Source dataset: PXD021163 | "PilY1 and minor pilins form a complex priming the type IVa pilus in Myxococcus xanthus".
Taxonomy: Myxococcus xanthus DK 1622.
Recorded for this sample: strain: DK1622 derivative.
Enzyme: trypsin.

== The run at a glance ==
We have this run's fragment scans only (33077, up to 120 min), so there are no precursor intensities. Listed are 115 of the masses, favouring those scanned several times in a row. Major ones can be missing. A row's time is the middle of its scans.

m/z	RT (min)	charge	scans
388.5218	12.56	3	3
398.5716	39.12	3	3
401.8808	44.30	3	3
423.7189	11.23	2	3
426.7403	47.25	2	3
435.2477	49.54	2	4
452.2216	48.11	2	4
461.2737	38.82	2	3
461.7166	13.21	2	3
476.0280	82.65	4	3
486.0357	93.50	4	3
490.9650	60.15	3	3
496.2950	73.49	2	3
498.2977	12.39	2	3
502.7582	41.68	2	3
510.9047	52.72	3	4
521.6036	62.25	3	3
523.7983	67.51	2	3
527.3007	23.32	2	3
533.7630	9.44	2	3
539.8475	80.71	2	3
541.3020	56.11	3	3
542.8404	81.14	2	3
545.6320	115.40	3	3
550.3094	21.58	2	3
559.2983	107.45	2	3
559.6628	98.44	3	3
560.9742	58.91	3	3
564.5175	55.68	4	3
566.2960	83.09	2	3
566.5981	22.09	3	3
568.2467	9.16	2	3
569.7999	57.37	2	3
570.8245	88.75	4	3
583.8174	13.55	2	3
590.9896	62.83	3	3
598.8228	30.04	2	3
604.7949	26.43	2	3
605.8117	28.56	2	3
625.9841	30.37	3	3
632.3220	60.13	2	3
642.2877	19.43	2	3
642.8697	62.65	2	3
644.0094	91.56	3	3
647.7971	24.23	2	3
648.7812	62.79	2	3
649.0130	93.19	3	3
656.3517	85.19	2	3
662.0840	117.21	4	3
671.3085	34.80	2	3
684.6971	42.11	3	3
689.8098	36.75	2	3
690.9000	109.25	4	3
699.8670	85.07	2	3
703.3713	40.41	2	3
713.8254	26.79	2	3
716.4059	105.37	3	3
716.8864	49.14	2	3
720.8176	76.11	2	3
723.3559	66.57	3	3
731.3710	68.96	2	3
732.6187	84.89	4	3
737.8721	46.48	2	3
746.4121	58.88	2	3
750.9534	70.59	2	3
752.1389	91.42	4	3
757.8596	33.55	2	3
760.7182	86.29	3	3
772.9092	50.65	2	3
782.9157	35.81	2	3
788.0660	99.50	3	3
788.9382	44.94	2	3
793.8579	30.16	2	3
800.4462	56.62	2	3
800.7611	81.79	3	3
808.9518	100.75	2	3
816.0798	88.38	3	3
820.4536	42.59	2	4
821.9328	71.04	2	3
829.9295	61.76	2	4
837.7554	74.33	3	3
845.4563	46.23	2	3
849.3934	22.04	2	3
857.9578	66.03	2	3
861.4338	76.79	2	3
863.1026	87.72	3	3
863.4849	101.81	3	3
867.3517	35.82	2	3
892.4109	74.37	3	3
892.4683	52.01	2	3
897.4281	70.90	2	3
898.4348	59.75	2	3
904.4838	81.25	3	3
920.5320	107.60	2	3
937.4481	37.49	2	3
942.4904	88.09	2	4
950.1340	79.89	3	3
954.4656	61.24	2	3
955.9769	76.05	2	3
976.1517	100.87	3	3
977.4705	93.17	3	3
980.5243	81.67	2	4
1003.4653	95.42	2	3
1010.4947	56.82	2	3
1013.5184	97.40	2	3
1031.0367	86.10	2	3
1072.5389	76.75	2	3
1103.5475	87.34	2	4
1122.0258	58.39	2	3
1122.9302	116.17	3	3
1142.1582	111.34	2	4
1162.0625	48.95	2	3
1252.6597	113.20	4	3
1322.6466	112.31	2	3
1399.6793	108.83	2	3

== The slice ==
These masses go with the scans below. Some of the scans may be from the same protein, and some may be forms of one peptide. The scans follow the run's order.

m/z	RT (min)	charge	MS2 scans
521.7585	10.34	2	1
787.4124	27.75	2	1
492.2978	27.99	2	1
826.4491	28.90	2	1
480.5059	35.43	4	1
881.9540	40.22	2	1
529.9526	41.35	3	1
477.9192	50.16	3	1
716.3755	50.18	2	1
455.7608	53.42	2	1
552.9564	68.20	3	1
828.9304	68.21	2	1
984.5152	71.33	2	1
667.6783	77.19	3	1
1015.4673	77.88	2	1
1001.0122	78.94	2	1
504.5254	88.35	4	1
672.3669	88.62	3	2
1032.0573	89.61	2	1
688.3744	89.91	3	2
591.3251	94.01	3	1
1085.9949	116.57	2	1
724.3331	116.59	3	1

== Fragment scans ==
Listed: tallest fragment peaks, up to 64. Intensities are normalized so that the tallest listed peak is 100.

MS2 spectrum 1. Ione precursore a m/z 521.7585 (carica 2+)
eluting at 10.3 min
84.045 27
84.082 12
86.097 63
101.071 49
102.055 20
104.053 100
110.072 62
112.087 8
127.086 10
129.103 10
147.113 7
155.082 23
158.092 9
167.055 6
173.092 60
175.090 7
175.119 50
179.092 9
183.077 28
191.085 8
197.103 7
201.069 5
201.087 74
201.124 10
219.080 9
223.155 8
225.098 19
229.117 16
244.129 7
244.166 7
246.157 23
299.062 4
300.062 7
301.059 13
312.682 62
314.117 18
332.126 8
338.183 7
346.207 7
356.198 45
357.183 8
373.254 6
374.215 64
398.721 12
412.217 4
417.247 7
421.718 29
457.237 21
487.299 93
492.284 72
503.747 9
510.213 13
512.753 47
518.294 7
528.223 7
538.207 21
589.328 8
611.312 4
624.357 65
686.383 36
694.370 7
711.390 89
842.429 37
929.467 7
Interpretation: EAMSHIQAR
Match probability: 99%
Labelled peaks:
- y1+, 175.119
- y2+, 246.157
- y3+, 374.215
- y4+, 487.299
- y5+, 624.357
- y5++, 312.682
- y6+, 711.390
- y6++, 356.198
- y7+, 842.429
- y7++, 421.718
- y8++, 457.237
- b2+, 201.087
- b3+, 332.126
- y1-NH3+, 158.092
- b2-H2O+, 183.077
- b3-H2O+, 314.117
- b5-H2O+, 538.207
- a1+, 102.055
- a2+, 173.092
- p-H2O++, 512.753
- int. MS-CO, 191.085
- int. SH-CO, 197.103
- int. MS-H2O, 201.069
- int. MS, 219.080
- int. SH, 225.098
- int. SHI, 338.183
- imm E-H2O, 84.045
- imm L/I, 86.097
- imm Q, 101.071
- imm M, 104.053
- imm H, 110.072
- imm R-NH3, 112.087
Likely also present: IDQPATAAQK, charge 2, m/z 521.78; its peaks: y1+ 147.113, b2+ 229.117, y3+ 346.207, y4+ 417.247, y5+ 518.294, y6+ 589.328, y7+ 686.383, y9+ 929.467

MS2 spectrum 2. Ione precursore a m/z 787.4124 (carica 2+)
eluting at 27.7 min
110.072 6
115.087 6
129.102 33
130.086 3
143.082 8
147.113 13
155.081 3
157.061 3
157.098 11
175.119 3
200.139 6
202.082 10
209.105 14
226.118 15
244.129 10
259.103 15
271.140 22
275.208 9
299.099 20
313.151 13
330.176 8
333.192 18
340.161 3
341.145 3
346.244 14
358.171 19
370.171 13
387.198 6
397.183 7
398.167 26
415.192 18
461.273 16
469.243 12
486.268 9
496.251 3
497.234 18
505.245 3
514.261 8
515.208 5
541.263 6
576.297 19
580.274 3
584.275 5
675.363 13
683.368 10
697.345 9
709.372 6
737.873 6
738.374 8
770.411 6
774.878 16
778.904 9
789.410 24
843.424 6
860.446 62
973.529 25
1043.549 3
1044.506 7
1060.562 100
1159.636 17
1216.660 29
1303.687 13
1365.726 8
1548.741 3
Interpretation: VGNSGVSIANVDDAKK
Match probability: 99%
Labelled peaks:
- y1+, 147.113
- y2+, 275.208
- y3+, 346.244
- y4+, 461.273
- y5+, 576.297
- y6+, 675.363
- y7+, 789.410
- y8+, 860.446
- y9+, 973.529
- y10+, 1060.562
- y11+, 1159.636
- y12+, 1216.660
- y13+, 1303.687
- y14++, 709.372
- y15++, 737.873
- b2+, 157.098
- b3+, 271.140
- b4+, 358.171
- b5+, 415.192
- b6+, 514.261
- y1-NH3+, 130.086
- y8-NH3+, 843.424
- y10-NH3+, 1043.549
- b4-H2O+, 340.161
- b4-NH3+, 341.145
- b5-H2O+, 397.183
- b5-NH3+, 398.167
- b6-H2O+, 496.251
- b6-NH3+, 497.234
- b7-NH3+, 584.275
- b8-NH3+, 697.345
- a2+, 129.102
- a4+, 330.176
- a5+, 387.198
- a6+, 486.268
- p-NH3++, 778.904
- int. AK, 200.139
- int. NS, 202.082
- int. SGV-H2O, 226.118
- int. SGV, 244.129
- int. GNS, 259.103
- y15++ iso1, 738.374

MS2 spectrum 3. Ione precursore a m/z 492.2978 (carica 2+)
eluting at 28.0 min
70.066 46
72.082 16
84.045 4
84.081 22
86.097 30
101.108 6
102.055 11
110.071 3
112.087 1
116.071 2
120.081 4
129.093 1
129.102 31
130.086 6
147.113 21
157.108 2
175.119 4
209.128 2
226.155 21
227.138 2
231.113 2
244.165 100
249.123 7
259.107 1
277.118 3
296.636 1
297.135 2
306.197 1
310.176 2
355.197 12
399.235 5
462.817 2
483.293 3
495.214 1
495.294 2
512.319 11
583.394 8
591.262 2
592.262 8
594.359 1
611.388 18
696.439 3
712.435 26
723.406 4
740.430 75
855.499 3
Interpretation: RLEIVEPK
Match probability: 99%
Labelled peaks:
- y1+, 147.113
- y2+, 244.165
- b3+, 399.235
- b4+, 512.319
- b5+, 611.388
- b5++, 306.197
- b6+, 740.430
- y1-H2O+, 129.102
- y1-NH3+, 130.086
- y2-H2O+, 226.155
- y2-NH3+, 227.138
- y3-H2O+, 355.197
- b4-NH3+, 495.294
- b5-NH3+, 594.359
- b6-NH3+, 723.406
- a5+, 583.394
- a6+, 712.435
- p-H2O++, 483.293
- imm P, 70.066
- imm V, 72.082
- imm E-H2O, 84.045
- imm K-NH3, 84.081
- imm L/I, 86.097
- imm K, 101.108
- imm E, 102.055
- imm R-NH3, 112.087

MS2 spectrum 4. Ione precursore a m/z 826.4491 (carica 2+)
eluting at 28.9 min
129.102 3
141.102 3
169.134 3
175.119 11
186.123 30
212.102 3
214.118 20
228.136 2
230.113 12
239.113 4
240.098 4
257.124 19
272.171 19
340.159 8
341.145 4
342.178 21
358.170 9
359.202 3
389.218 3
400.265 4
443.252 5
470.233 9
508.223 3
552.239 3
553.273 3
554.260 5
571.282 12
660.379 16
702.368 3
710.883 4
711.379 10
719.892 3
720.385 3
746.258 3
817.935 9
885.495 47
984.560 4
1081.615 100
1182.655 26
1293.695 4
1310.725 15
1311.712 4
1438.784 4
Interpretation: NVQQTPVPQPYKPR
Match probability: 99%
Labelled peaks:
- y1+, 175.119
- y2+, 272.171
- y3+, 400.265
- y5+, 660.379
- y7+, 885.495
- y7++, 443.252
- y8+, 984.560
- y9+, 1081.615
- y10+, 1182.655
- y11+, 1310.725
- y12+, 1438.784
- y12++, 719.892
- b2+, 214.118
- b3+, 342.178
- b4+, 470.233
- b5+, 571.282
- y11-NH3+, 1293.695
- y12-H2O++, 710.883
- y12-NH3++, 711.379
- b5-H2O+, 553.273
- b5-NH3+, 554.260
- a2+, 186.123
- p-NH3++, 817.935
- int. QT-H2O, 212.102
- int. VQ, 228.136
- int. QT, 230.113
- int. QQ, 257.124
- int. QQT-H2O, 340.159
- int. QQT, 358.170
- int. PYK, 389.218

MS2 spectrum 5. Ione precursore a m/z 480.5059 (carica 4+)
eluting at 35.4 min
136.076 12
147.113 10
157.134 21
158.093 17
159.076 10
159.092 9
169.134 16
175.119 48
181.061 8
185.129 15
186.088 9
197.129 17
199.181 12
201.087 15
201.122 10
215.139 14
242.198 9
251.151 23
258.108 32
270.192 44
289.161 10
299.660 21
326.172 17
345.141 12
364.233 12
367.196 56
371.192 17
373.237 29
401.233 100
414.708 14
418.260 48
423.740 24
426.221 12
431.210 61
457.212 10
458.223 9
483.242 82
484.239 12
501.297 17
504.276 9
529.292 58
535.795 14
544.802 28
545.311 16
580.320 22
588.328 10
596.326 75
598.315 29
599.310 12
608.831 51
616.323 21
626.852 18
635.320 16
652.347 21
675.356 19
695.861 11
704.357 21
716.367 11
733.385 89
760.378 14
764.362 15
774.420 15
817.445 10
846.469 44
Interpretation: RLMQSSGAEIIHLGHNR
Match probability: 99%
Labelled peaks:
- y1+, 175.119
- y2+, 289.161
- y3+, 426.221
- y4+, 483.242
- y5+, 596.326
- y6+, 733.385
- y6++, 367.196
- y7+, 846.469
- y7++, 423.740
- y9++, 544.802
- y10++, 580.320
- y11++, 608.831
- y12++, 652.347
- y13++, 695.861
- b2+, 270.192
- b3+, 401.233
- b3++, 201.122
- b4+, 529.292
- b5+, 616.323
- b7+, 760.378
- y1-NH3+, 158.093
- y9-H2O++, 535.795
- b5-H2O+, 598.315
- b5-H2O++, 299.660
- a2+, 242.198
- a3+, 373.237
- a4+, 501.297
- a5+, 588.328
- int. AE, 201.087
- int. IH, 251.151
- int. GAE, 258.108
- int. SGAE, 345.141
- int. IIH, 364.233
- int. GAEI, 371.192

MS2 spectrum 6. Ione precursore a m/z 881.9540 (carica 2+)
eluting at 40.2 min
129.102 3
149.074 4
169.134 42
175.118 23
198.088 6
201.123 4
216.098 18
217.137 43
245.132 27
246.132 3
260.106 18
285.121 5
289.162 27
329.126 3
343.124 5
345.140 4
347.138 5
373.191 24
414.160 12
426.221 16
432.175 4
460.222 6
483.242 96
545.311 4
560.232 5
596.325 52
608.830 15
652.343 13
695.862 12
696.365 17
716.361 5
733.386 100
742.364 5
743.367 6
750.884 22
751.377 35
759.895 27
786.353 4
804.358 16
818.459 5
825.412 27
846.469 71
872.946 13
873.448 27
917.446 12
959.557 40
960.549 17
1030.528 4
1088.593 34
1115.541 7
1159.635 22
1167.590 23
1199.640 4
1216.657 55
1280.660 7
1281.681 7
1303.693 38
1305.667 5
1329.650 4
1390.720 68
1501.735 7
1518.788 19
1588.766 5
Against scan 5, this peptide measures about 156.10 Da lighter. The peaks in common include that scan's y3+, y4+, y5+, y6+, y7+, y11++, y12++ and y13++. Moved by the same mass: scan 5's b3+ to 245.132 (b2+ here), b4+ to 373.191 (b3+ here), b5+ to 460.222 (b4+ here).
Interpretation: LMQSSGAEIIHLGHNR
Match probability: 99%
Labelled peaks:
- y1+, 175.118
- y2+, 289.162
- y3+, 426.221
- y4+, 483.242
- y5+, 596.325
- y6+, 733.386
- y7+, 846.469
- y8+, 959.557
- y9+, 1088.593
- y10+, 1159.635
- y11+, 1216.657
- y11++, 608.830
- y12+, 1303.693
- y12++, 652.343
- y13+, 1390.720
- y13++, 695.862
- y14+, 1518.788
- y14++, 759.895
- y15++, 825.412
- b2+, 245.132
- b3+, 373.191
- b4+, 460.222
- b8+, 804.358
- b9+, 917.446
- b10+, 1030.528
- b11+, 1167.590
- b12+, 1280.660
- y6-NH3+, 716.361
- y11-NH3+, 1199.640
- y14-NH3+, 1501.735
- y14-H2O++, 750.884
- y14-NH3++, 751.377
- b8-H2O+, 786.353
- a2+, 217.137
- p-H2O++, 872.946
- p-NH3++, 873.448
- int. QS-H2O, 198.088
- int. QS, 216.098
- int. MQ, 260.106
- int. MQS-H2O, 329.126
- int. SGAE, 345.140
- int. MQS, 347.138
- y13++ iso1, 696.365

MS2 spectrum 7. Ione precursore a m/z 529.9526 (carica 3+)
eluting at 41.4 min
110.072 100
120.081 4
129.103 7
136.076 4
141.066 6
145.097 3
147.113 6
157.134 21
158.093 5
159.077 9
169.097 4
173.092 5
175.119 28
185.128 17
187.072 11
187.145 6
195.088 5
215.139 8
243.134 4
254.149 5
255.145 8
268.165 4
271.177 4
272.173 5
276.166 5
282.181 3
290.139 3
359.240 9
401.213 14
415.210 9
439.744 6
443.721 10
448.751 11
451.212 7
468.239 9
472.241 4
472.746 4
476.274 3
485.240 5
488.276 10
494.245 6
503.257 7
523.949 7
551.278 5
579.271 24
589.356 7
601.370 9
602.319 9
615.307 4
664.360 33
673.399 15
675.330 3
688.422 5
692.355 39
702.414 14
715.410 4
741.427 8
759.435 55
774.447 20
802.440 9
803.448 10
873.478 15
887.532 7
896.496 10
Interpretation: RMYQLHGTIEALR
Match probability: 99%
Labelled peaks:
- y1+, 175.119
- y3+, 359.240
- y5+, 601.370
- y6+, 702.414
- y7+, 759.435
- y8+, 896.496
- y8++, 448.751
- b3+, 451.212
- b4+, 579.271
- b4++, 290.139
- b5+, 692.355
- b6++, 415.210
- b7++, 443.721
- b8++, 494.245
- b10++, 615.307
- y1-NH3+, 158.093
- y2-NH3+, 271.177
- y7-H2O+, 741.427
- y8-H2O++, 439.744
- b5-NH3+, 675.330
- b8-H2O++, 485.240
- a4+, 551.278
- a5+, 664.360
- p-H2O+++, 523.949
- int. GT-H2O, 141.066
- int. AL-CO, 157.134
- int. GT, 159.077
- int. AL, 185.128
- int. TI-CO, 187.145
- int. HG, 195.088
- int. TI, 215.139
- int. IE, 243.134
- imm H, 110.072
- imm Y, 136.076
Likely also present: ADADVIESIK, charge 2, m/z 530.78; its peaks: y1+ 147.113, b2+ 187.072, y4+ 476.274, y5+ 589.356, y6+ 688.422, y7+ 803.448

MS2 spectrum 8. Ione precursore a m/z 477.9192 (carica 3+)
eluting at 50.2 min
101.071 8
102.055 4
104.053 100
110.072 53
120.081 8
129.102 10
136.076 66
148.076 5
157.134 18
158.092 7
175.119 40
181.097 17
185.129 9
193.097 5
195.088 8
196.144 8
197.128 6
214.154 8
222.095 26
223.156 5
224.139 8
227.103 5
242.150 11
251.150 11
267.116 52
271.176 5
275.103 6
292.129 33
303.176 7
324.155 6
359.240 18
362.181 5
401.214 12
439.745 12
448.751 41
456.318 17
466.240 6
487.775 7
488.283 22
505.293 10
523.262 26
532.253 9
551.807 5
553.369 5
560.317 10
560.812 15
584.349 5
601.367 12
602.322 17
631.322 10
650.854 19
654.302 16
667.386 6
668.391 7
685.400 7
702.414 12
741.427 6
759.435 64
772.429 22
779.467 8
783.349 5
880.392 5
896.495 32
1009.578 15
Relative to scan 7, this peptide measures about 156.10 Da lighter. Recurring here: scan 7's y1+, y3+, y5+, y6+, y7+, y8+ and y8++.
Interpretation: MYQLHGTIEALR
Match probability: 99%
Labelled peaks:
- y1+, 175.119
- y3+, 359.240
- y4+, 488.283
- y5+, 601.367
- y6+, 702.414
- y7+, 759.435
- y8+, 896.495
- y8++, 448.751
- y9+, 1009.578
- y9++, 505.293
- y11++, 650.854
- y1-NH3+, 158.092
- y2-NH3+, 271.176
- y7-H2O+, 741.427
- y8-H2O++, 439.745
- y10-H2O++, 560.317
- y10-NH3++, 560.812
- a2+, 267.116
- int. AL-CO, 157.134
- int. AL, 185.129
- int. HG, 195.088
- int. QL-CO, 214.154
- int. LH-CO, 223.156
- int. QL, 242.150
- int. LH, 251.150
- int. YQ, 292.129
- imm Q, 101.071
- imm E, 102.055
- imm M, 104.053
- imm H, 110.072
- imm Y, 136.076
Likely also present: KLTIPPEMGYGAR, charge 3, m/z 478.26; its peaks: y3+ 303.176, b4+ 456.318, y4+ 466.240, y5+ 523.262, b5+ 553.369, y6+ 654.302, b7+ 779.467, y7+ 783.349, y8+ 880.392

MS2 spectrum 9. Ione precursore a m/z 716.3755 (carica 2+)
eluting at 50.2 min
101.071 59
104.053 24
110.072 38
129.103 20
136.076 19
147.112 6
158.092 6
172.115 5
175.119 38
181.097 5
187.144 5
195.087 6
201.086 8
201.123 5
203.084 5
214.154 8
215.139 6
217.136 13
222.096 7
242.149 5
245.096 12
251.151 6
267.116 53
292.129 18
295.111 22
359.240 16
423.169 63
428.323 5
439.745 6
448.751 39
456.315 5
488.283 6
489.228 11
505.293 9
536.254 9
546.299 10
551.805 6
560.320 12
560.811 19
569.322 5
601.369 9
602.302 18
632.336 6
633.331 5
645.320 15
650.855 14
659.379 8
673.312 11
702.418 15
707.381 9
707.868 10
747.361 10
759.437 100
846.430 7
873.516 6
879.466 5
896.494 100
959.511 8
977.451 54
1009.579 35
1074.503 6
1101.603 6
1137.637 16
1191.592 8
The same neutral mass as scan 8, at another charge and at about the same time. The peaks in common include scan 8's y5+, y6+, y7+, y8+, y8++, y9+, y9++ and y11++.
Interpretation: MYQLHGTIEALR
Match probability: 99%
Labelled peaks:
- y1+, 175.119
- y3+, 359.240
- y4+, 488.283
- y5+, 601.369
- y6+, 702.418
- y7+, 759.437
- y8+, 896.494
- y8++, 448.751
- y9+, 1009.579
- y9++, 505.293
- y10+, 1137.637
- y10++, 569.322
- y11++, 650.855
- b2+, 295.111
- b3+, 423.169
- b4+, 536.254
- b5+, 673.312
- y1-NH3+, 158.092
- y8-NH3+, 879.466
- y8-H2O++, 439.745
- y10-H2O++, 560.320
- y10-NH3++, 560.811
- a2+, 267.116
- a5+, 645.320
- int. TI-CO, 187.144
- int. HG, 195.087
- int. EA, 201.086
- int. QL-CO, 214.154
- int. TI, 215.139
- int. QL, 242.149
- int. LH, 251.151
- int. YQ, 292.129
- imm Q, 101.071
- imm M, 104.053
- imm H, 110.072
- imm Y, 136.076

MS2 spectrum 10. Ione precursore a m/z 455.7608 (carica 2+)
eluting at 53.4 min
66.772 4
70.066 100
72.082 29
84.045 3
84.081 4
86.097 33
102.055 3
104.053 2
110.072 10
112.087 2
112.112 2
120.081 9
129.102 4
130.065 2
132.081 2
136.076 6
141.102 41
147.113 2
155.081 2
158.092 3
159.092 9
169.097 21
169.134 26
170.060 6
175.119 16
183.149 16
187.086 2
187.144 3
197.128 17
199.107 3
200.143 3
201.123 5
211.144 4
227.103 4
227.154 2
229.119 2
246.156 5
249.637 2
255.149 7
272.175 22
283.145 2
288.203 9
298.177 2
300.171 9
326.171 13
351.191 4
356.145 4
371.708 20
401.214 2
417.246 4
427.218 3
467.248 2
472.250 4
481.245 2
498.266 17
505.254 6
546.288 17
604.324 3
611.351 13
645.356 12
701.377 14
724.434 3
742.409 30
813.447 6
Interpretation: WIIPPER
Match probability: 99%
Labelled peaks:
- y1+, 175.119
- y3+, 401.214
- y4+, 498.266
- y4++, 249.637
- y5+, 611.351
- y6+, 724.434
- b2+, 300.171
- y1-NH3+, 158.092
- y4-NH3+, 481.245
- a2+, 272.175
- imm P, 70.066
- imm E-H2O, 84.045
- imm L/I, 86.097
- imm E, 102.055
- imm R-NH3, 112.087
- imm W, 159.092

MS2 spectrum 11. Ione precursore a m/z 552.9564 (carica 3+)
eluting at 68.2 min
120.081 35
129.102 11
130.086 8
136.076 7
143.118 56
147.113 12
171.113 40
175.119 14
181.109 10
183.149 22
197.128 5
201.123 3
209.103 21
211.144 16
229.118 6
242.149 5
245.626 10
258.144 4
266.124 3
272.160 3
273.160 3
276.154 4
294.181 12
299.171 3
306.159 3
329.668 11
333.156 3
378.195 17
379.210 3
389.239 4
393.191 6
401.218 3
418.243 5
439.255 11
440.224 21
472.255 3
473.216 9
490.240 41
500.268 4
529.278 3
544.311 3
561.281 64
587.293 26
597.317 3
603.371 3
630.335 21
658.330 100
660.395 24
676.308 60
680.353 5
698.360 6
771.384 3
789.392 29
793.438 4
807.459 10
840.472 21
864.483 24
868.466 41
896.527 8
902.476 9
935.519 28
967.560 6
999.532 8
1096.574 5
Interpretation: RPADFAPLLDAPSMR
Match probability: 99%
Labelled peaks:
- y1+, 175.119
- y2+, 306.159
- y3+, 393.191
- y4+, 490.240
- y4++, 245.626
- y5+, 561.281
- y6+, 676.308
- y7+, 789.392
- y8+, 902.476
- y9+, 999.532
- y9++, 500.268
- b4+, 440.224
- b5+, 587.293
- b6+, 658.330
- b6++, 329.668
- b7++, 378.195
- b8+, 868.466
- b10+, 1096.574
- y4-NH3+, 473.216
- y7-H2O+, 771.384
- a6+, 630.335
- a8+, 840.472
- int. PL-CO, 183.149
- int. LD-CO, 201.123
- int. PL, 211.144
- int. LD, 229.118
- int. PLLD, 439.255
- imm F, 120.081
Likely also present: HAGIFATIFK, charge 2, m/z 552.81; its peaks: y1+ 147.113, b2+ 209.103, b3+ 266.124, y2+ 294.181, b4+ 379.210, b6+ 597.317, b7+ 698.360, y8+ 896.527, y9+ 967.560

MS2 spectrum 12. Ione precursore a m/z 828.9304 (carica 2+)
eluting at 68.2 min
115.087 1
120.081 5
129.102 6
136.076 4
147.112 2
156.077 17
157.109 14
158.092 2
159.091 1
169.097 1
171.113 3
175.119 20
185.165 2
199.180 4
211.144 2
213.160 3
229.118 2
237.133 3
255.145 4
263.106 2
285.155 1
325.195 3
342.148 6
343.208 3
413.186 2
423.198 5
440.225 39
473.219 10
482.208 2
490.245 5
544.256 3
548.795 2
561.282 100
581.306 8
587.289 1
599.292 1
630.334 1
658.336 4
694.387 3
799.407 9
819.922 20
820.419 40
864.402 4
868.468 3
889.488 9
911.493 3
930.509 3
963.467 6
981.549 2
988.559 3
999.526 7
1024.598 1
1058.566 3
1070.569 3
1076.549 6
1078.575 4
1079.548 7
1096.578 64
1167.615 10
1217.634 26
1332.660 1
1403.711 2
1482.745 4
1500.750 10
Same neutral mass as scan 11, in a different charge state and at about the same time. Shared peaks include that scan's b5+, b6+, b8+, b10+, y1+, y4+, y5+ and y9+.
Interpretation: RPADFAPLLDAPSMR
Match probability: 99%
Labelled peaks:
- y1+, 175.119
- y4+, 490.245
- y5+, 561.282
- y9+, 999.526
- y10+, 1070.569
- y11+, 1217.634
- y12+, 1332.660
- y13+, 1403.711
- y14+, 1500.750
- b3+, 325.195
- b4+, 440.225
- b5+, 587.289
- b6+, 658.336
- b8+, 868.468
- b9+, 981.549
- b10+, 1096.578
- b10++, 548.795
- b11+, 1167.615
- b14+, 1482.745
- y1-H2O+, 157.109
- y1-NH3+, 158.092
- y4-NH3+, 473.219
- y5-NH3+, 544.256
- b2-NH3+, 237.133
- b4-NH3+, 423.198
- b10-H2O+, 1078.575
- b10-NH3+, 1079.548
- a6+, 630.334
- p-H2O++, 819.922
- p-NH3++, 820.419
- int. PA, 169.097
- int. PL, 211.144
- int. LD, 229.118
- imm F, 120.081

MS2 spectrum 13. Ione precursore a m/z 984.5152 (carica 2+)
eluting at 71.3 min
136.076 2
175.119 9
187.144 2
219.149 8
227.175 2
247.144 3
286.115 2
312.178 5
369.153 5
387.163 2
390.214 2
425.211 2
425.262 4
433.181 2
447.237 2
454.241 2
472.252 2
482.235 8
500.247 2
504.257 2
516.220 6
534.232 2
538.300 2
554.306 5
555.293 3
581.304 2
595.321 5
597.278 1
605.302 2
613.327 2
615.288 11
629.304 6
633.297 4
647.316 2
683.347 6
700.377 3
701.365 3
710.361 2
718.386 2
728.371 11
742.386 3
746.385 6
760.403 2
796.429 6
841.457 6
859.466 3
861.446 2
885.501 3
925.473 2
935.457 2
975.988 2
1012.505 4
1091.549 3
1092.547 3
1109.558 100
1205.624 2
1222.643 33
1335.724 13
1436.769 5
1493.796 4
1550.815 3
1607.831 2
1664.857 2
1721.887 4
Interpretation: VFGGGGGTILPSEIEELHR
Match probability: 99%
Labelled peaks:
- y1+, 175.119
- y2+, 312.178
- y3+, 425.262
- y4+, 554.306
- y5+, 683.347
- y6+, 796.429
- y7+, 925.473
- y8+, 1012.505
- y9+, 1109.558
- y10+, 1222.643
- y11+, 1335.724
- y12+, 1436.769
- y13+, 1493.796
- y14+, 1550.815
- y15+, 1607.831
- y16+, 1664.857
- y17+, 1721.887
- y17++, 861.446
- b2+, 247.144
- b8+, 633.297
- b9+, 746.385
- b10+, 859.466
- y9-H2O+, 1091.549
- y10-NH3+, 1205.624
- b8-H2O+, 615.288
- b9-H2O+, 728.371
- b10-H2O+, 841.457
- a2+, 219.149
- a8+, 605.302
- a9+, 718.386
- int. IL, 227.175
- y9-H2O+ iso1, 1092.547

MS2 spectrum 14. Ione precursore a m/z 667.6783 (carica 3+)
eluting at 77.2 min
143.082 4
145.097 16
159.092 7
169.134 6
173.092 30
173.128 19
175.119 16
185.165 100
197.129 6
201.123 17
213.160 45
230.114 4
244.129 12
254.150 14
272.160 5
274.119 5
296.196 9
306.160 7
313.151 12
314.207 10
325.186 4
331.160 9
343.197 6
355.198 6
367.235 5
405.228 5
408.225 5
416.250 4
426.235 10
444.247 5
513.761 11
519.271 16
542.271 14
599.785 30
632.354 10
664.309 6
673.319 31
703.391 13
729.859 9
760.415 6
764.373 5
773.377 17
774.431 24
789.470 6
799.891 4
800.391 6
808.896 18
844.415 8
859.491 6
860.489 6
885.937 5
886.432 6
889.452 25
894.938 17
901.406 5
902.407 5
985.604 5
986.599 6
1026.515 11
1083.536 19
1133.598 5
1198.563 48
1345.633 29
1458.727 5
Interpretation: IVTAASLFDGHDAAINVMR
Match probability: 99%
Labelled peaks:
- y1+, 175.119
- y2+, 306.160
- y3+, 405.228
- y4+, 519.271
- y5+, 632.354
- y6+, 703.391
- y7+, 774.431
- y8+, 889.452
- y9+, 1026.515
- y9++, 513.761
- y10+, 1083.536
- y10++, 542.271
- y11+, 1198.563
- y11++, 599.785
- y12+, 1345.633
- y12++, 673.319
- y13+, 1458.727
- y13++, 729.859
- y14++, 773.377
- y15++, 808.896
- y16++, 844.415
- y17++, 894.938
- b2+, 213.160
- b3+, 314.207
- y12-H2O++, 664.309
- y14-H2O++, 764.373
- y15-H2O++, 799.891
- y17-H2O++, 885.937
- y17-NH3++, 886.432
- b3-H2O+, 296.196
- b4-H2O+, 367.235
- a2+, 185.165
- int. AA, 143.082
- int. TA-CO, 145.097
- int. TA, 173.092
- int. VT-CO, 173.128
- int. VT, 201.123
- int. AAS, 230.114
- int. TAA, 244.129
- int. VTA-H2O, 254.150
- int. VTA, 272.160
- int. TAAS, 331.160
- int. VTAA, 343.197
- y15-H2O++ iso1, 800.391

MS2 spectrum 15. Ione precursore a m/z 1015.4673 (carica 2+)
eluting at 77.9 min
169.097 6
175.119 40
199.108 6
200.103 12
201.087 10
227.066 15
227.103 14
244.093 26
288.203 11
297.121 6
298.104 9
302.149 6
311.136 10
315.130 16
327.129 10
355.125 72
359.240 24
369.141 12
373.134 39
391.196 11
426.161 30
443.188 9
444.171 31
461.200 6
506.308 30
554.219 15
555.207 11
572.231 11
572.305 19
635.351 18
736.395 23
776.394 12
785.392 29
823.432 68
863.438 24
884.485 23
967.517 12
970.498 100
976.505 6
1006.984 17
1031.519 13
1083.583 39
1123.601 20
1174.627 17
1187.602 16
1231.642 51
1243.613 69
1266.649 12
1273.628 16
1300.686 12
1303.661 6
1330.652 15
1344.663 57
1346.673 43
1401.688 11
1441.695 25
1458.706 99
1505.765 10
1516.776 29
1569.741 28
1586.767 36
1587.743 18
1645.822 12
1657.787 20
Interpretation: EDQAQNTC[+57.0215]IFSTEFALR
Match probability: 99%
Labelled peaks:
- y1+, 175.119
- y2+, 288.203
- y3+, 359.240
- y4+, 506.308
- y5+, 635.351
- y6+, 736.395
- y7+, 823.432
- y8+, 970.498
- y9+, 1083.583
- y10+, 1243.613
- y11+, 1344.663
- y12+, 1458.706
- y13+, 1586.767
- y14+, 1657.787
- b3+, 373.134
- b4+, 444.171
- b5+, 572.231
- y13-NH3+, 1569.741
- b2-H2O+, 227.066
- b3-H2O+, 355.125
- b4-H2O+, 426.161
- b5-H2O+, 554.219
- b5-NH3+, 555.207
- int. QA, 200.103
- int. DQ, 244.093
- int. DQA, 315.130
- int. DQAQ, 443.188

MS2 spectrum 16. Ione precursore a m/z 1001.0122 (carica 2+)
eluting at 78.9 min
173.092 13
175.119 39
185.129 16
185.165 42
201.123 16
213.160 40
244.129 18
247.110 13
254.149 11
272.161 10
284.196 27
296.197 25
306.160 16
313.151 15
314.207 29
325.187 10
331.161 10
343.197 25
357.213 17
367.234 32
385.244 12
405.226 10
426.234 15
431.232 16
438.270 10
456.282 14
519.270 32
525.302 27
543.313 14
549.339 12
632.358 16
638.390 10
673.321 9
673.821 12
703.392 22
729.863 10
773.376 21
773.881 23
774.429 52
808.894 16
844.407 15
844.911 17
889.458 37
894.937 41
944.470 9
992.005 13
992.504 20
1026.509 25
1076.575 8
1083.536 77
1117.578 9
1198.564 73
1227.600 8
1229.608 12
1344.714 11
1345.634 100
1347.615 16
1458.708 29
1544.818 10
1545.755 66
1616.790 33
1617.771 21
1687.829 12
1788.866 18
Same neutral mass as scan 14, in a different charge state, but 2 min later. Shared peaks include scan 14's y12+, y12++, y13+, y13++, y14++, y15++, y16++ and y17++.
Interpretation: IVTAASLFDGHDAAINVMR
Match probability: 99%
Labelled peaks:
- y1+, 175.119
- y2+, 306.160
- y3+, 405.226
- y4+, 519.270
- y5+, 632.358
- y6+, 703.392
- y7+, 774.429
- y8+, 889.458
- y9+, 1026.509
- y10+, 1083.536
- y11+, 1198.564
- y12+, 1345.634
- y12++, 673.321
- y13+, 1458.708
- y13++, 729.863
- y14+, 1545.755
- y14++, 773.376
- y15+, 1616.790
- y15++, 808.894
- y16+, 1687.829
- y16++, 844.407
- y17+, 1788.866
- y17++, 894.937
- y18++, 944.470
- b2+, 213.160
- b3+, 314.207
- b4+, 385.244
- b5+, 456.282
- b6+, 543.313
- b12+, 1227.600
- b3-H2O+, 296.197
- b4-H2O+, 367.234
- b5-H2O+, 438.270
- b6-H2O+, 525.302
- b7-H2O+, 638.390
- a2+, 185.165
- p-H2O++, 992.005
- p-NH3++, 992.504
- int. TA, 173.092
- int. AI, 185.129
- int. VT, 201.123
- int. TAA, 244.129
- int. VTA-H2O, 254.149
- int. VTA, 272.161
- int. TAAS, 331.161
- int. VTAA, 343.197
- y12++ iso1, 673.821
- y14++ iso1, 773.881
- y16++ iso1, 844.911

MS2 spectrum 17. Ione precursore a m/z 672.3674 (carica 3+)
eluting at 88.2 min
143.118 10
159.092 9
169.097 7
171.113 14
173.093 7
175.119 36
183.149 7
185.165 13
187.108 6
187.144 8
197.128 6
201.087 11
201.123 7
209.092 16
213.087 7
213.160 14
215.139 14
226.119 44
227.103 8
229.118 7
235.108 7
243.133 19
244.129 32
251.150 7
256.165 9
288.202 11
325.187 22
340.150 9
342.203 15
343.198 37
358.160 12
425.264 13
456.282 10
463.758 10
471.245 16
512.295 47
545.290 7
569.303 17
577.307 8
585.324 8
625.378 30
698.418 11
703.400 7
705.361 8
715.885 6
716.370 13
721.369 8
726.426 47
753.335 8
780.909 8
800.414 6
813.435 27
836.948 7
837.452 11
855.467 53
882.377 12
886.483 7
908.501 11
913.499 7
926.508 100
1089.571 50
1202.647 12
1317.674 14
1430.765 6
Interpretation: DKVIELDLYAETLSHLR
Match probability: 99%
Labelled peaks:
- y1+, 175.119
- y2+, 288.202
- y3+, 425.264
- y4+, 512.295
- y5+, 625.378
- y6+, 726.426
- y7+, 855.467
- y10+, 1202.647
- y11+, 1317.674
- y12+, 1430.765
- y12++, 715.885
- y14++, 836.948
- y15++, 886.483
- b2+, 244.129
- b3+, 343.198
- b4+, 456.282
- b5+, 585.324
- b7+, 813.435
- b8++, 463.758
- b9++, 545.290
- y7-H2O+, 837.452
- b2-H2O+, 226.119
- b2-NH3+, 227.103
- b3-H2O+, 325.187
- b8-H2O+, 908.501
- int. AE-CO, 173.093
- int. VI-CO, 185.165
- int. TL-CO, 187.144
- int. TL-H2O, 197.128
- int. AE, 201.087
- int. LS, 201.123
- int. VI, 213.160
- int. TL, 215.139
- int. LD, 229.118
- int. YA, 235.108
- int. IE, 243.133
- int. HL, 251.150
- int. ELD-H2O, 340.150
- int. VIE, 342.203
- int. ELD, 358.160
- int. IELD, 471.245

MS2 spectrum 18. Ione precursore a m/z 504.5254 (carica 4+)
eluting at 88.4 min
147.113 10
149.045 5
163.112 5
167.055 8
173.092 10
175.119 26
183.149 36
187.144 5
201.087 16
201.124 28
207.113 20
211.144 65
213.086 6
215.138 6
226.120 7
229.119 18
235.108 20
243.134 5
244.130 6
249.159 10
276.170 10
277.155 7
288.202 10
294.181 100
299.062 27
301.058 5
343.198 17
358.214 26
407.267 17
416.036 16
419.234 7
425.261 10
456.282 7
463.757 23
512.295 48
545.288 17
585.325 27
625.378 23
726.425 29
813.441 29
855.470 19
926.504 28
Same neutral mass as scan 17, in a different charge state and at about the same time. The peaks in common include that scan's b9++, y1+, y2+, y3+, y4+, y5+, y6+ and y7+.
Interpretation: DKVIELDLYAETLSHLR
Match probability: 99%
Labelled peaks:
- y1+, 175.119
- y2+, 288.202
- y3+, 425.261
- y4+, 512.295
- y5+, 625.378
- y6+, 726.425
- y7+, 855.470
- b2+, 244.130
- b3+, 343.198
- b4+, 456.282
- b5+, 585.325
- b7+, 813.441
- b8++, 463.757
- b9++, 545.288
- y7-H2O++, 419.234
- b2-H2O+, 226.120
- int. AE-CO, 173.092
- int. TL-CO, 187.144
- int. AE, 201.087
- int. LS, 201.124
- int. YA-CO, 207.113
- int. TL, 215.138
- int. LD, 229.119
- int. YA, 235.108
- int. IE, 243.134
- int. LY-CO, 249.159
- int. LY, 277.155

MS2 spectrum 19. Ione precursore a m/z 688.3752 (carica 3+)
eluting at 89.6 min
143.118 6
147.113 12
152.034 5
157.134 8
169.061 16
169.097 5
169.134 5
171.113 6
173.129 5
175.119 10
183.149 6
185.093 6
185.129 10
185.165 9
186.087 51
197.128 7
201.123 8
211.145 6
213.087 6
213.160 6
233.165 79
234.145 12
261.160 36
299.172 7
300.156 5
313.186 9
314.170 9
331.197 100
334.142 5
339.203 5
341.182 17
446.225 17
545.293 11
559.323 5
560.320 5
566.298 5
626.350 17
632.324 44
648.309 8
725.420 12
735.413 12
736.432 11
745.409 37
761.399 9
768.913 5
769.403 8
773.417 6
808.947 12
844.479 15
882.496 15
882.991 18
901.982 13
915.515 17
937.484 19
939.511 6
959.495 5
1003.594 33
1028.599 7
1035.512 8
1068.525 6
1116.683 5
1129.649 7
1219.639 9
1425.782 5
Interpretation: FLADFPDKTLAVLSVDPSK
Match probability: 99%
Labelled peaks:
- y1+, 147.113
- y2+, 234.145
- y3+, 331.197
- y4+, 446.225
- y5+, 545.293
- y6+, 632.324
- y7+, 745.409
- y8+, 844.479
- y9+, 915.515
- y10+, 1028.599
- y11+, 1129.649
- y14++, 735.413
- y15++, 808.947
- y17++, 901.982
- b2+, 261.160
- b9+, 1035.512
- b11+, 1219.639
- y3-H2O+, 313.186
- y3-NH3+, 314.170
- a2+, 233.165
- int. AV-CO, 143.118
- int. LA-CO, 157.134
- int. AV, 171.113
- int. LS-CO, 173.129
- int. PS, 185.093
- int. LA, 185.129
- int. VL-CO, 185.165
- int. LS, 201.123
- int. PD, 213.087
- int. VL, 213.160
- int. LAD, 300.156
- int. ADF, 334.142
- int. PDK, 341.182
- int. PDKTLA, 626.350
Likely also present: GQLPLQDGHLPAVTAILYR, charge 3, m/z 688.05; its peaks: y1+ 175.119, b2+ 186.087, b3+ 299.172, y6+ 736.432, y9+ 1003.594, y10+ 1116.683, y13+ 1425.782

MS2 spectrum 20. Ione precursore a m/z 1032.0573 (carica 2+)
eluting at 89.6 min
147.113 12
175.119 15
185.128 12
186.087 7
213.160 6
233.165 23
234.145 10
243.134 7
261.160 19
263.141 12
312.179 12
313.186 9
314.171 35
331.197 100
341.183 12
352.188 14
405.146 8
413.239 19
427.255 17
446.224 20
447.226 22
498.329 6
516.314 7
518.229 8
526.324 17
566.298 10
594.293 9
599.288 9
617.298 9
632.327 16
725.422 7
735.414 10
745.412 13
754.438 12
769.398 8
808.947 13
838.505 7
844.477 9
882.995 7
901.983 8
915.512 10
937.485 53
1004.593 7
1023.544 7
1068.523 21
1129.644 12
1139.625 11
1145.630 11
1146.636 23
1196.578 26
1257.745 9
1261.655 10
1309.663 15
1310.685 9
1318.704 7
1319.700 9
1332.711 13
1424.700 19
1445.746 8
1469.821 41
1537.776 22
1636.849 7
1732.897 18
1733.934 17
The same neutral mass as scan 19, at another charge and at about the same time. Shared peaks include scan 19's y6+, y7+, y8+, y9+, y11+, y14++, y15++ and y17++.
Interpretation: FLADFPDKTLAVLSVDPSK
Match probability: 99%
Labelled peaks:
- y1+, 147.113
- y2+, 234.145
- y3+, 331.197
- y4+, 446.224
- y6+, 632.327
- y7+, 745.412
- y8+, 844.477
- y9+, 915.512
- y11+, 1129.644
- y12+, 1257.745
- y14+, 1469.821
- y14++, 735.414
- y15++, 808.947
- y17++, 901.983
- b2+, 261.160
- b4+, 447.226
- b5+, 594.293
- b12+, 1318.704
- b16+, 1732.897
- y3-H2O+, 313.186
- y3-NH3+, 314.171
- a2+, 233.165
- a5+, 566.298
- p-NH3++, 1023.544
- int. LA, 185.128
- int. VL, 213.160
- int. PDK, 341.183
- b12+ iso1, 1319.700

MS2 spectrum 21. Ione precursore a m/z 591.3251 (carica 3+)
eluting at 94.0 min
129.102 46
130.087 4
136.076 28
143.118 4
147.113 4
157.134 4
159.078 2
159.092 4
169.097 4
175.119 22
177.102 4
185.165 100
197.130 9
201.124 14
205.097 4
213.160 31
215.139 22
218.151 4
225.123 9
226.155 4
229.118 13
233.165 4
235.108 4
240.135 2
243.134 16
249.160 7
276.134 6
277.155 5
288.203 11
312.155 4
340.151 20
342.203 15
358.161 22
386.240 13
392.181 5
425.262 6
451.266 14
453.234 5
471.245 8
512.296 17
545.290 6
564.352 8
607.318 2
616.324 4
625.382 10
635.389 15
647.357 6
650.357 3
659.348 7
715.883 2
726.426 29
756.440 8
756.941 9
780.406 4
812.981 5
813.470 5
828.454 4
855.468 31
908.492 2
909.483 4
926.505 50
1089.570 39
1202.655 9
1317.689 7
Relative to scan 18, this peptide measures about 243.12 Da lighter. The peaks in common include scan 18's y1+, y2+, y3+, y4+, y5+, y6+ and y7+. Moved by the same mass: scan 18's b4+ to 213.160 (b2+ here), b5+ to 342.203 (b3+ here).
Interpretation: VIELDLYAETLSHLR
Match probability: 99%
Labelled peaks:
- y1+, 175.119
- y2+, 288.203
- y3+, 425.262
- y4+, 512.296
- y5+, 625.382
- y6+, 726.426
- y7+, 855.468
- y8+, 926.505
- y9+, 1089.570
- y9++, 545.290
- y10+, 1202.655
- y11+, 1317.689
- y11++, 659.348
- y12++, 715.883
- y13++, 780.406
- b2+, 213.160
- b3+, 342.203
- y8-H2O+, 908.492
- y8-NH3+, 909.483
- b7-H2O+, 828.454
- a2+, 185.165
- int. TL-H2O, 197.130
- int. LS, 201.124
- int. TL, 215.139
- int. IE-H2O, 225.123
- int. LD, 229.118
- int. YA, 235.108
- int. IE, 243.134
- int. LY-CO, 249.160
- int. LY, 277.155
- int. ELD-H2O, 340.151
- int. ELD, 358.161
- int. DLY, 392.181
- int. LSHL, 451.266
- int. IELD, 471.245
- imm Y, 136.076

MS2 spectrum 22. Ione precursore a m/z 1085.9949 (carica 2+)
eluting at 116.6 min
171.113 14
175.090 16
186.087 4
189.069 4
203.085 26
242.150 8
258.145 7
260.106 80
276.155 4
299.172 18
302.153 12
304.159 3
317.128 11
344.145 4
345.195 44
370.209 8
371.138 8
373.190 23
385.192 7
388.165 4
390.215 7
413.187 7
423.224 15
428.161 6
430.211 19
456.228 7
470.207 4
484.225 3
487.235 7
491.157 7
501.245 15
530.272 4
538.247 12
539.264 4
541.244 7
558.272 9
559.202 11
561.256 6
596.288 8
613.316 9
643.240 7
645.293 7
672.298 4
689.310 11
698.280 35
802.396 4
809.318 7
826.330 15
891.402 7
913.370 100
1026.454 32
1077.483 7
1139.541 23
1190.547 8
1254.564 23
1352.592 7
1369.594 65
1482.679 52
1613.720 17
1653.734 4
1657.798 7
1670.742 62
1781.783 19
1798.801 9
Interpretation: AMGLQGMIDDLISQC[+57.0215]DFEK
Match probability: 99%
Labelled peaks:
- y2+, 276.155
- y3+, 423.224
- y4+, 538.247
- y5+, 698.280
- y6+, 826.330
- y7+, 913.370
- y8+, 1026.454
- y9+, 1139.541
- y10+, 1254.564
- y11+, 1369.594
- y12+, 1482.679
- y13+, 1613.720
- y14+, 1670.742
- y15+, 1798.801
- b2+, 203.085
- b3+, 260.106
- b4+, 373.190
- b5+, 501.245
- b6+, 558.272
- b7+, 689.310
- b8+, 802.396
- y2-H2O+, 258.145
- y6-NH3+, 809.318
- y15-NH3+, 1781.783
- b5-NH3+, 484.225
- b6-NH3+, 541.244
- a2+, 175.090
- a4+, 345.195
- a6+, 530.272
- p-NH3++, 1077.483
- int. GL, 171.113
- int. QG, 186.087
- int. MG, 189.069
- int. LQ, 242.150
- int. GLQ, 299.172
- int. MGL, 302.153
- int. QGM, 317.128
- int. IDD, 344.145
- int. MGLQ, 430.211
- int. SQC[+57.0215]D, 491.157

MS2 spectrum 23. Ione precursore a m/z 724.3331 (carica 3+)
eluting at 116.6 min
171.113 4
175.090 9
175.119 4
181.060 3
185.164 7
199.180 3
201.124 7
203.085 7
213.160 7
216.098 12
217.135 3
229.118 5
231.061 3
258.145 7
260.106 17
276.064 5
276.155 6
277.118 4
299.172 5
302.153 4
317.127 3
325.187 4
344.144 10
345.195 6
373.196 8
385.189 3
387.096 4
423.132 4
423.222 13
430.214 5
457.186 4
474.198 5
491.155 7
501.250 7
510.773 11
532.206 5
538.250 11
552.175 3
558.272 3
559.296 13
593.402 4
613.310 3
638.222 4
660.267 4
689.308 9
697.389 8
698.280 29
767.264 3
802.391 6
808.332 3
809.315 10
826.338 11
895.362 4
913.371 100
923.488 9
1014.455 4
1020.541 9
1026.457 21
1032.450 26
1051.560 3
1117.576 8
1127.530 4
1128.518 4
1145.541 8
The same neutral mass as scan 22, at another charge and at about the same time. Recurring here: scan 22's b8+, y2+, y3+, y4+, y5+, y6+, y7+ and y8+.
Interpretation: AMGLQGMIDDLISQC[+57.0215]DFEK
Match probability: 99%
Labelled peaks:
- y2+, 276.155
- y3+, 423.222
- y4+, 538.250
- y5+, 698.280
- y6+, 826.338
- y7+, 913.371
- y7++, 457.186
- y8+, 1026.457
- b2+, 203.085
- b3+, 260.106
- b4+, 373.196
- b5+, 501.250
- b6+, 558.272
- b7+, 689.308
- b8+, 802.391
- b10+, 1032.450
- b11+, 1145.541
- y2-H2O+, 258.145
- y6-H2O+, 808.332
- y6-NH3+, 809.315
- y7-H2O+, 895.362
- b10-H2O+, 1014.455
- b11-H2O+, 1127.530
- b11-NH3+, 1128.518
- a2+, 175.090
- a4+, 345.195
- int. GL, 171.113
- int. IS, 201.124
- int. SQ, 216.098
- int. ID, 229.118
- int. DD, 231.061
- int. C[+57.0215]D, 276.064
- int. FE, 277.118
- int. GLQ, 299.172
- int. MGL, 302.153
- int. QGM, 317.127
- int. IDD, 344.144
- int. C[+57.0215]DF, 423.132
- int. MGLQ, 430.214
- int. SQC[+57.0215]D, 491.155
- int. C[+57.0215]DFE, 552.175

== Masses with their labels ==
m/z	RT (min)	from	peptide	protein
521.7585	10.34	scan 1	EAMSHIQAR	icmF
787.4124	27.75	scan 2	VGNSGVSIANVDDAKK	icmF
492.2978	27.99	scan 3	RLEIVEPK	icmF
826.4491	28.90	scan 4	NVQQTPVPQPYKPR	icmF
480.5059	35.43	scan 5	RLMQSSGAEIIHLGHNR	icmF
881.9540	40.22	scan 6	LMQSSGAEIIHLGHNR	icmF
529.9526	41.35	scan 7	RMYQLHGTIEALR	icmF
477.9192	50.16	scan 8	MYQLHGTIEALR	icmF
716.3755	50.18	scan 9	MYQLHGTIEALR	icmF
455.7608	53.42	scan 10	WIIPPER	icmF
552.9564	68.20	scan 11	RPADFAPLLDAPSMR	icmF
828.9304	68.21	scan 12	RPADFAPLLDAPSMR	icmF
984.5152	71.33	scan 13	VFGGGGGTILPSEIEELHR	icmF
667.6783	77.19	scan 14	IVTAASLFDGHDAAINVMR	icmF
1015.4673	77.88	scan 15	EDQAQNTC[+57.0215]IFSTEFALR	icmF
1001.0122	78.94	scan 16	IVTAASLFDGHDAAINVMR	icmF
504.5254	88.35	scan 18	DKVIELDLYAETLSHLR	icmF
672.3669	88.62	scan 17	DKVIELDLYAETLSHLR	icmF
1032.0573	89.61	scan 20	FLADFPDKTLAVLSVDPSK	icmF
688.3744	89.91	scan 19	FLADFPDKTLAVLSVDPSK	icmF
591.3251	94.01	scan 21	VIELDLYAETLSHLR	icmF
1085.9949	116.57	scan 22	AMGLQGMIDDLISQC[+57.0215]DFEK	icmF
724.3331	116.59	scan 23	AMGLQGMIDDLISQC[+57.0215]DFEK	icmF

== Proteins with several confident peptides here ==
- Scans 1, 2, 3, 4, 5, 6, 7, 8, 9, 10, 11, 12, 13, 14, 15, 16, 17, 18, 19, 20, 21, 22 and 23: 17 peptides of Fused isobutyryl-CoA mutase (icmF, Q1DA41). These scans cover residues 3-16, 21-56, 102-120, 134-167, 191-199, 227-245, 431-437, 464-476, 483-490, 552-568, 665-680 and 800-816 of its 1155 residues.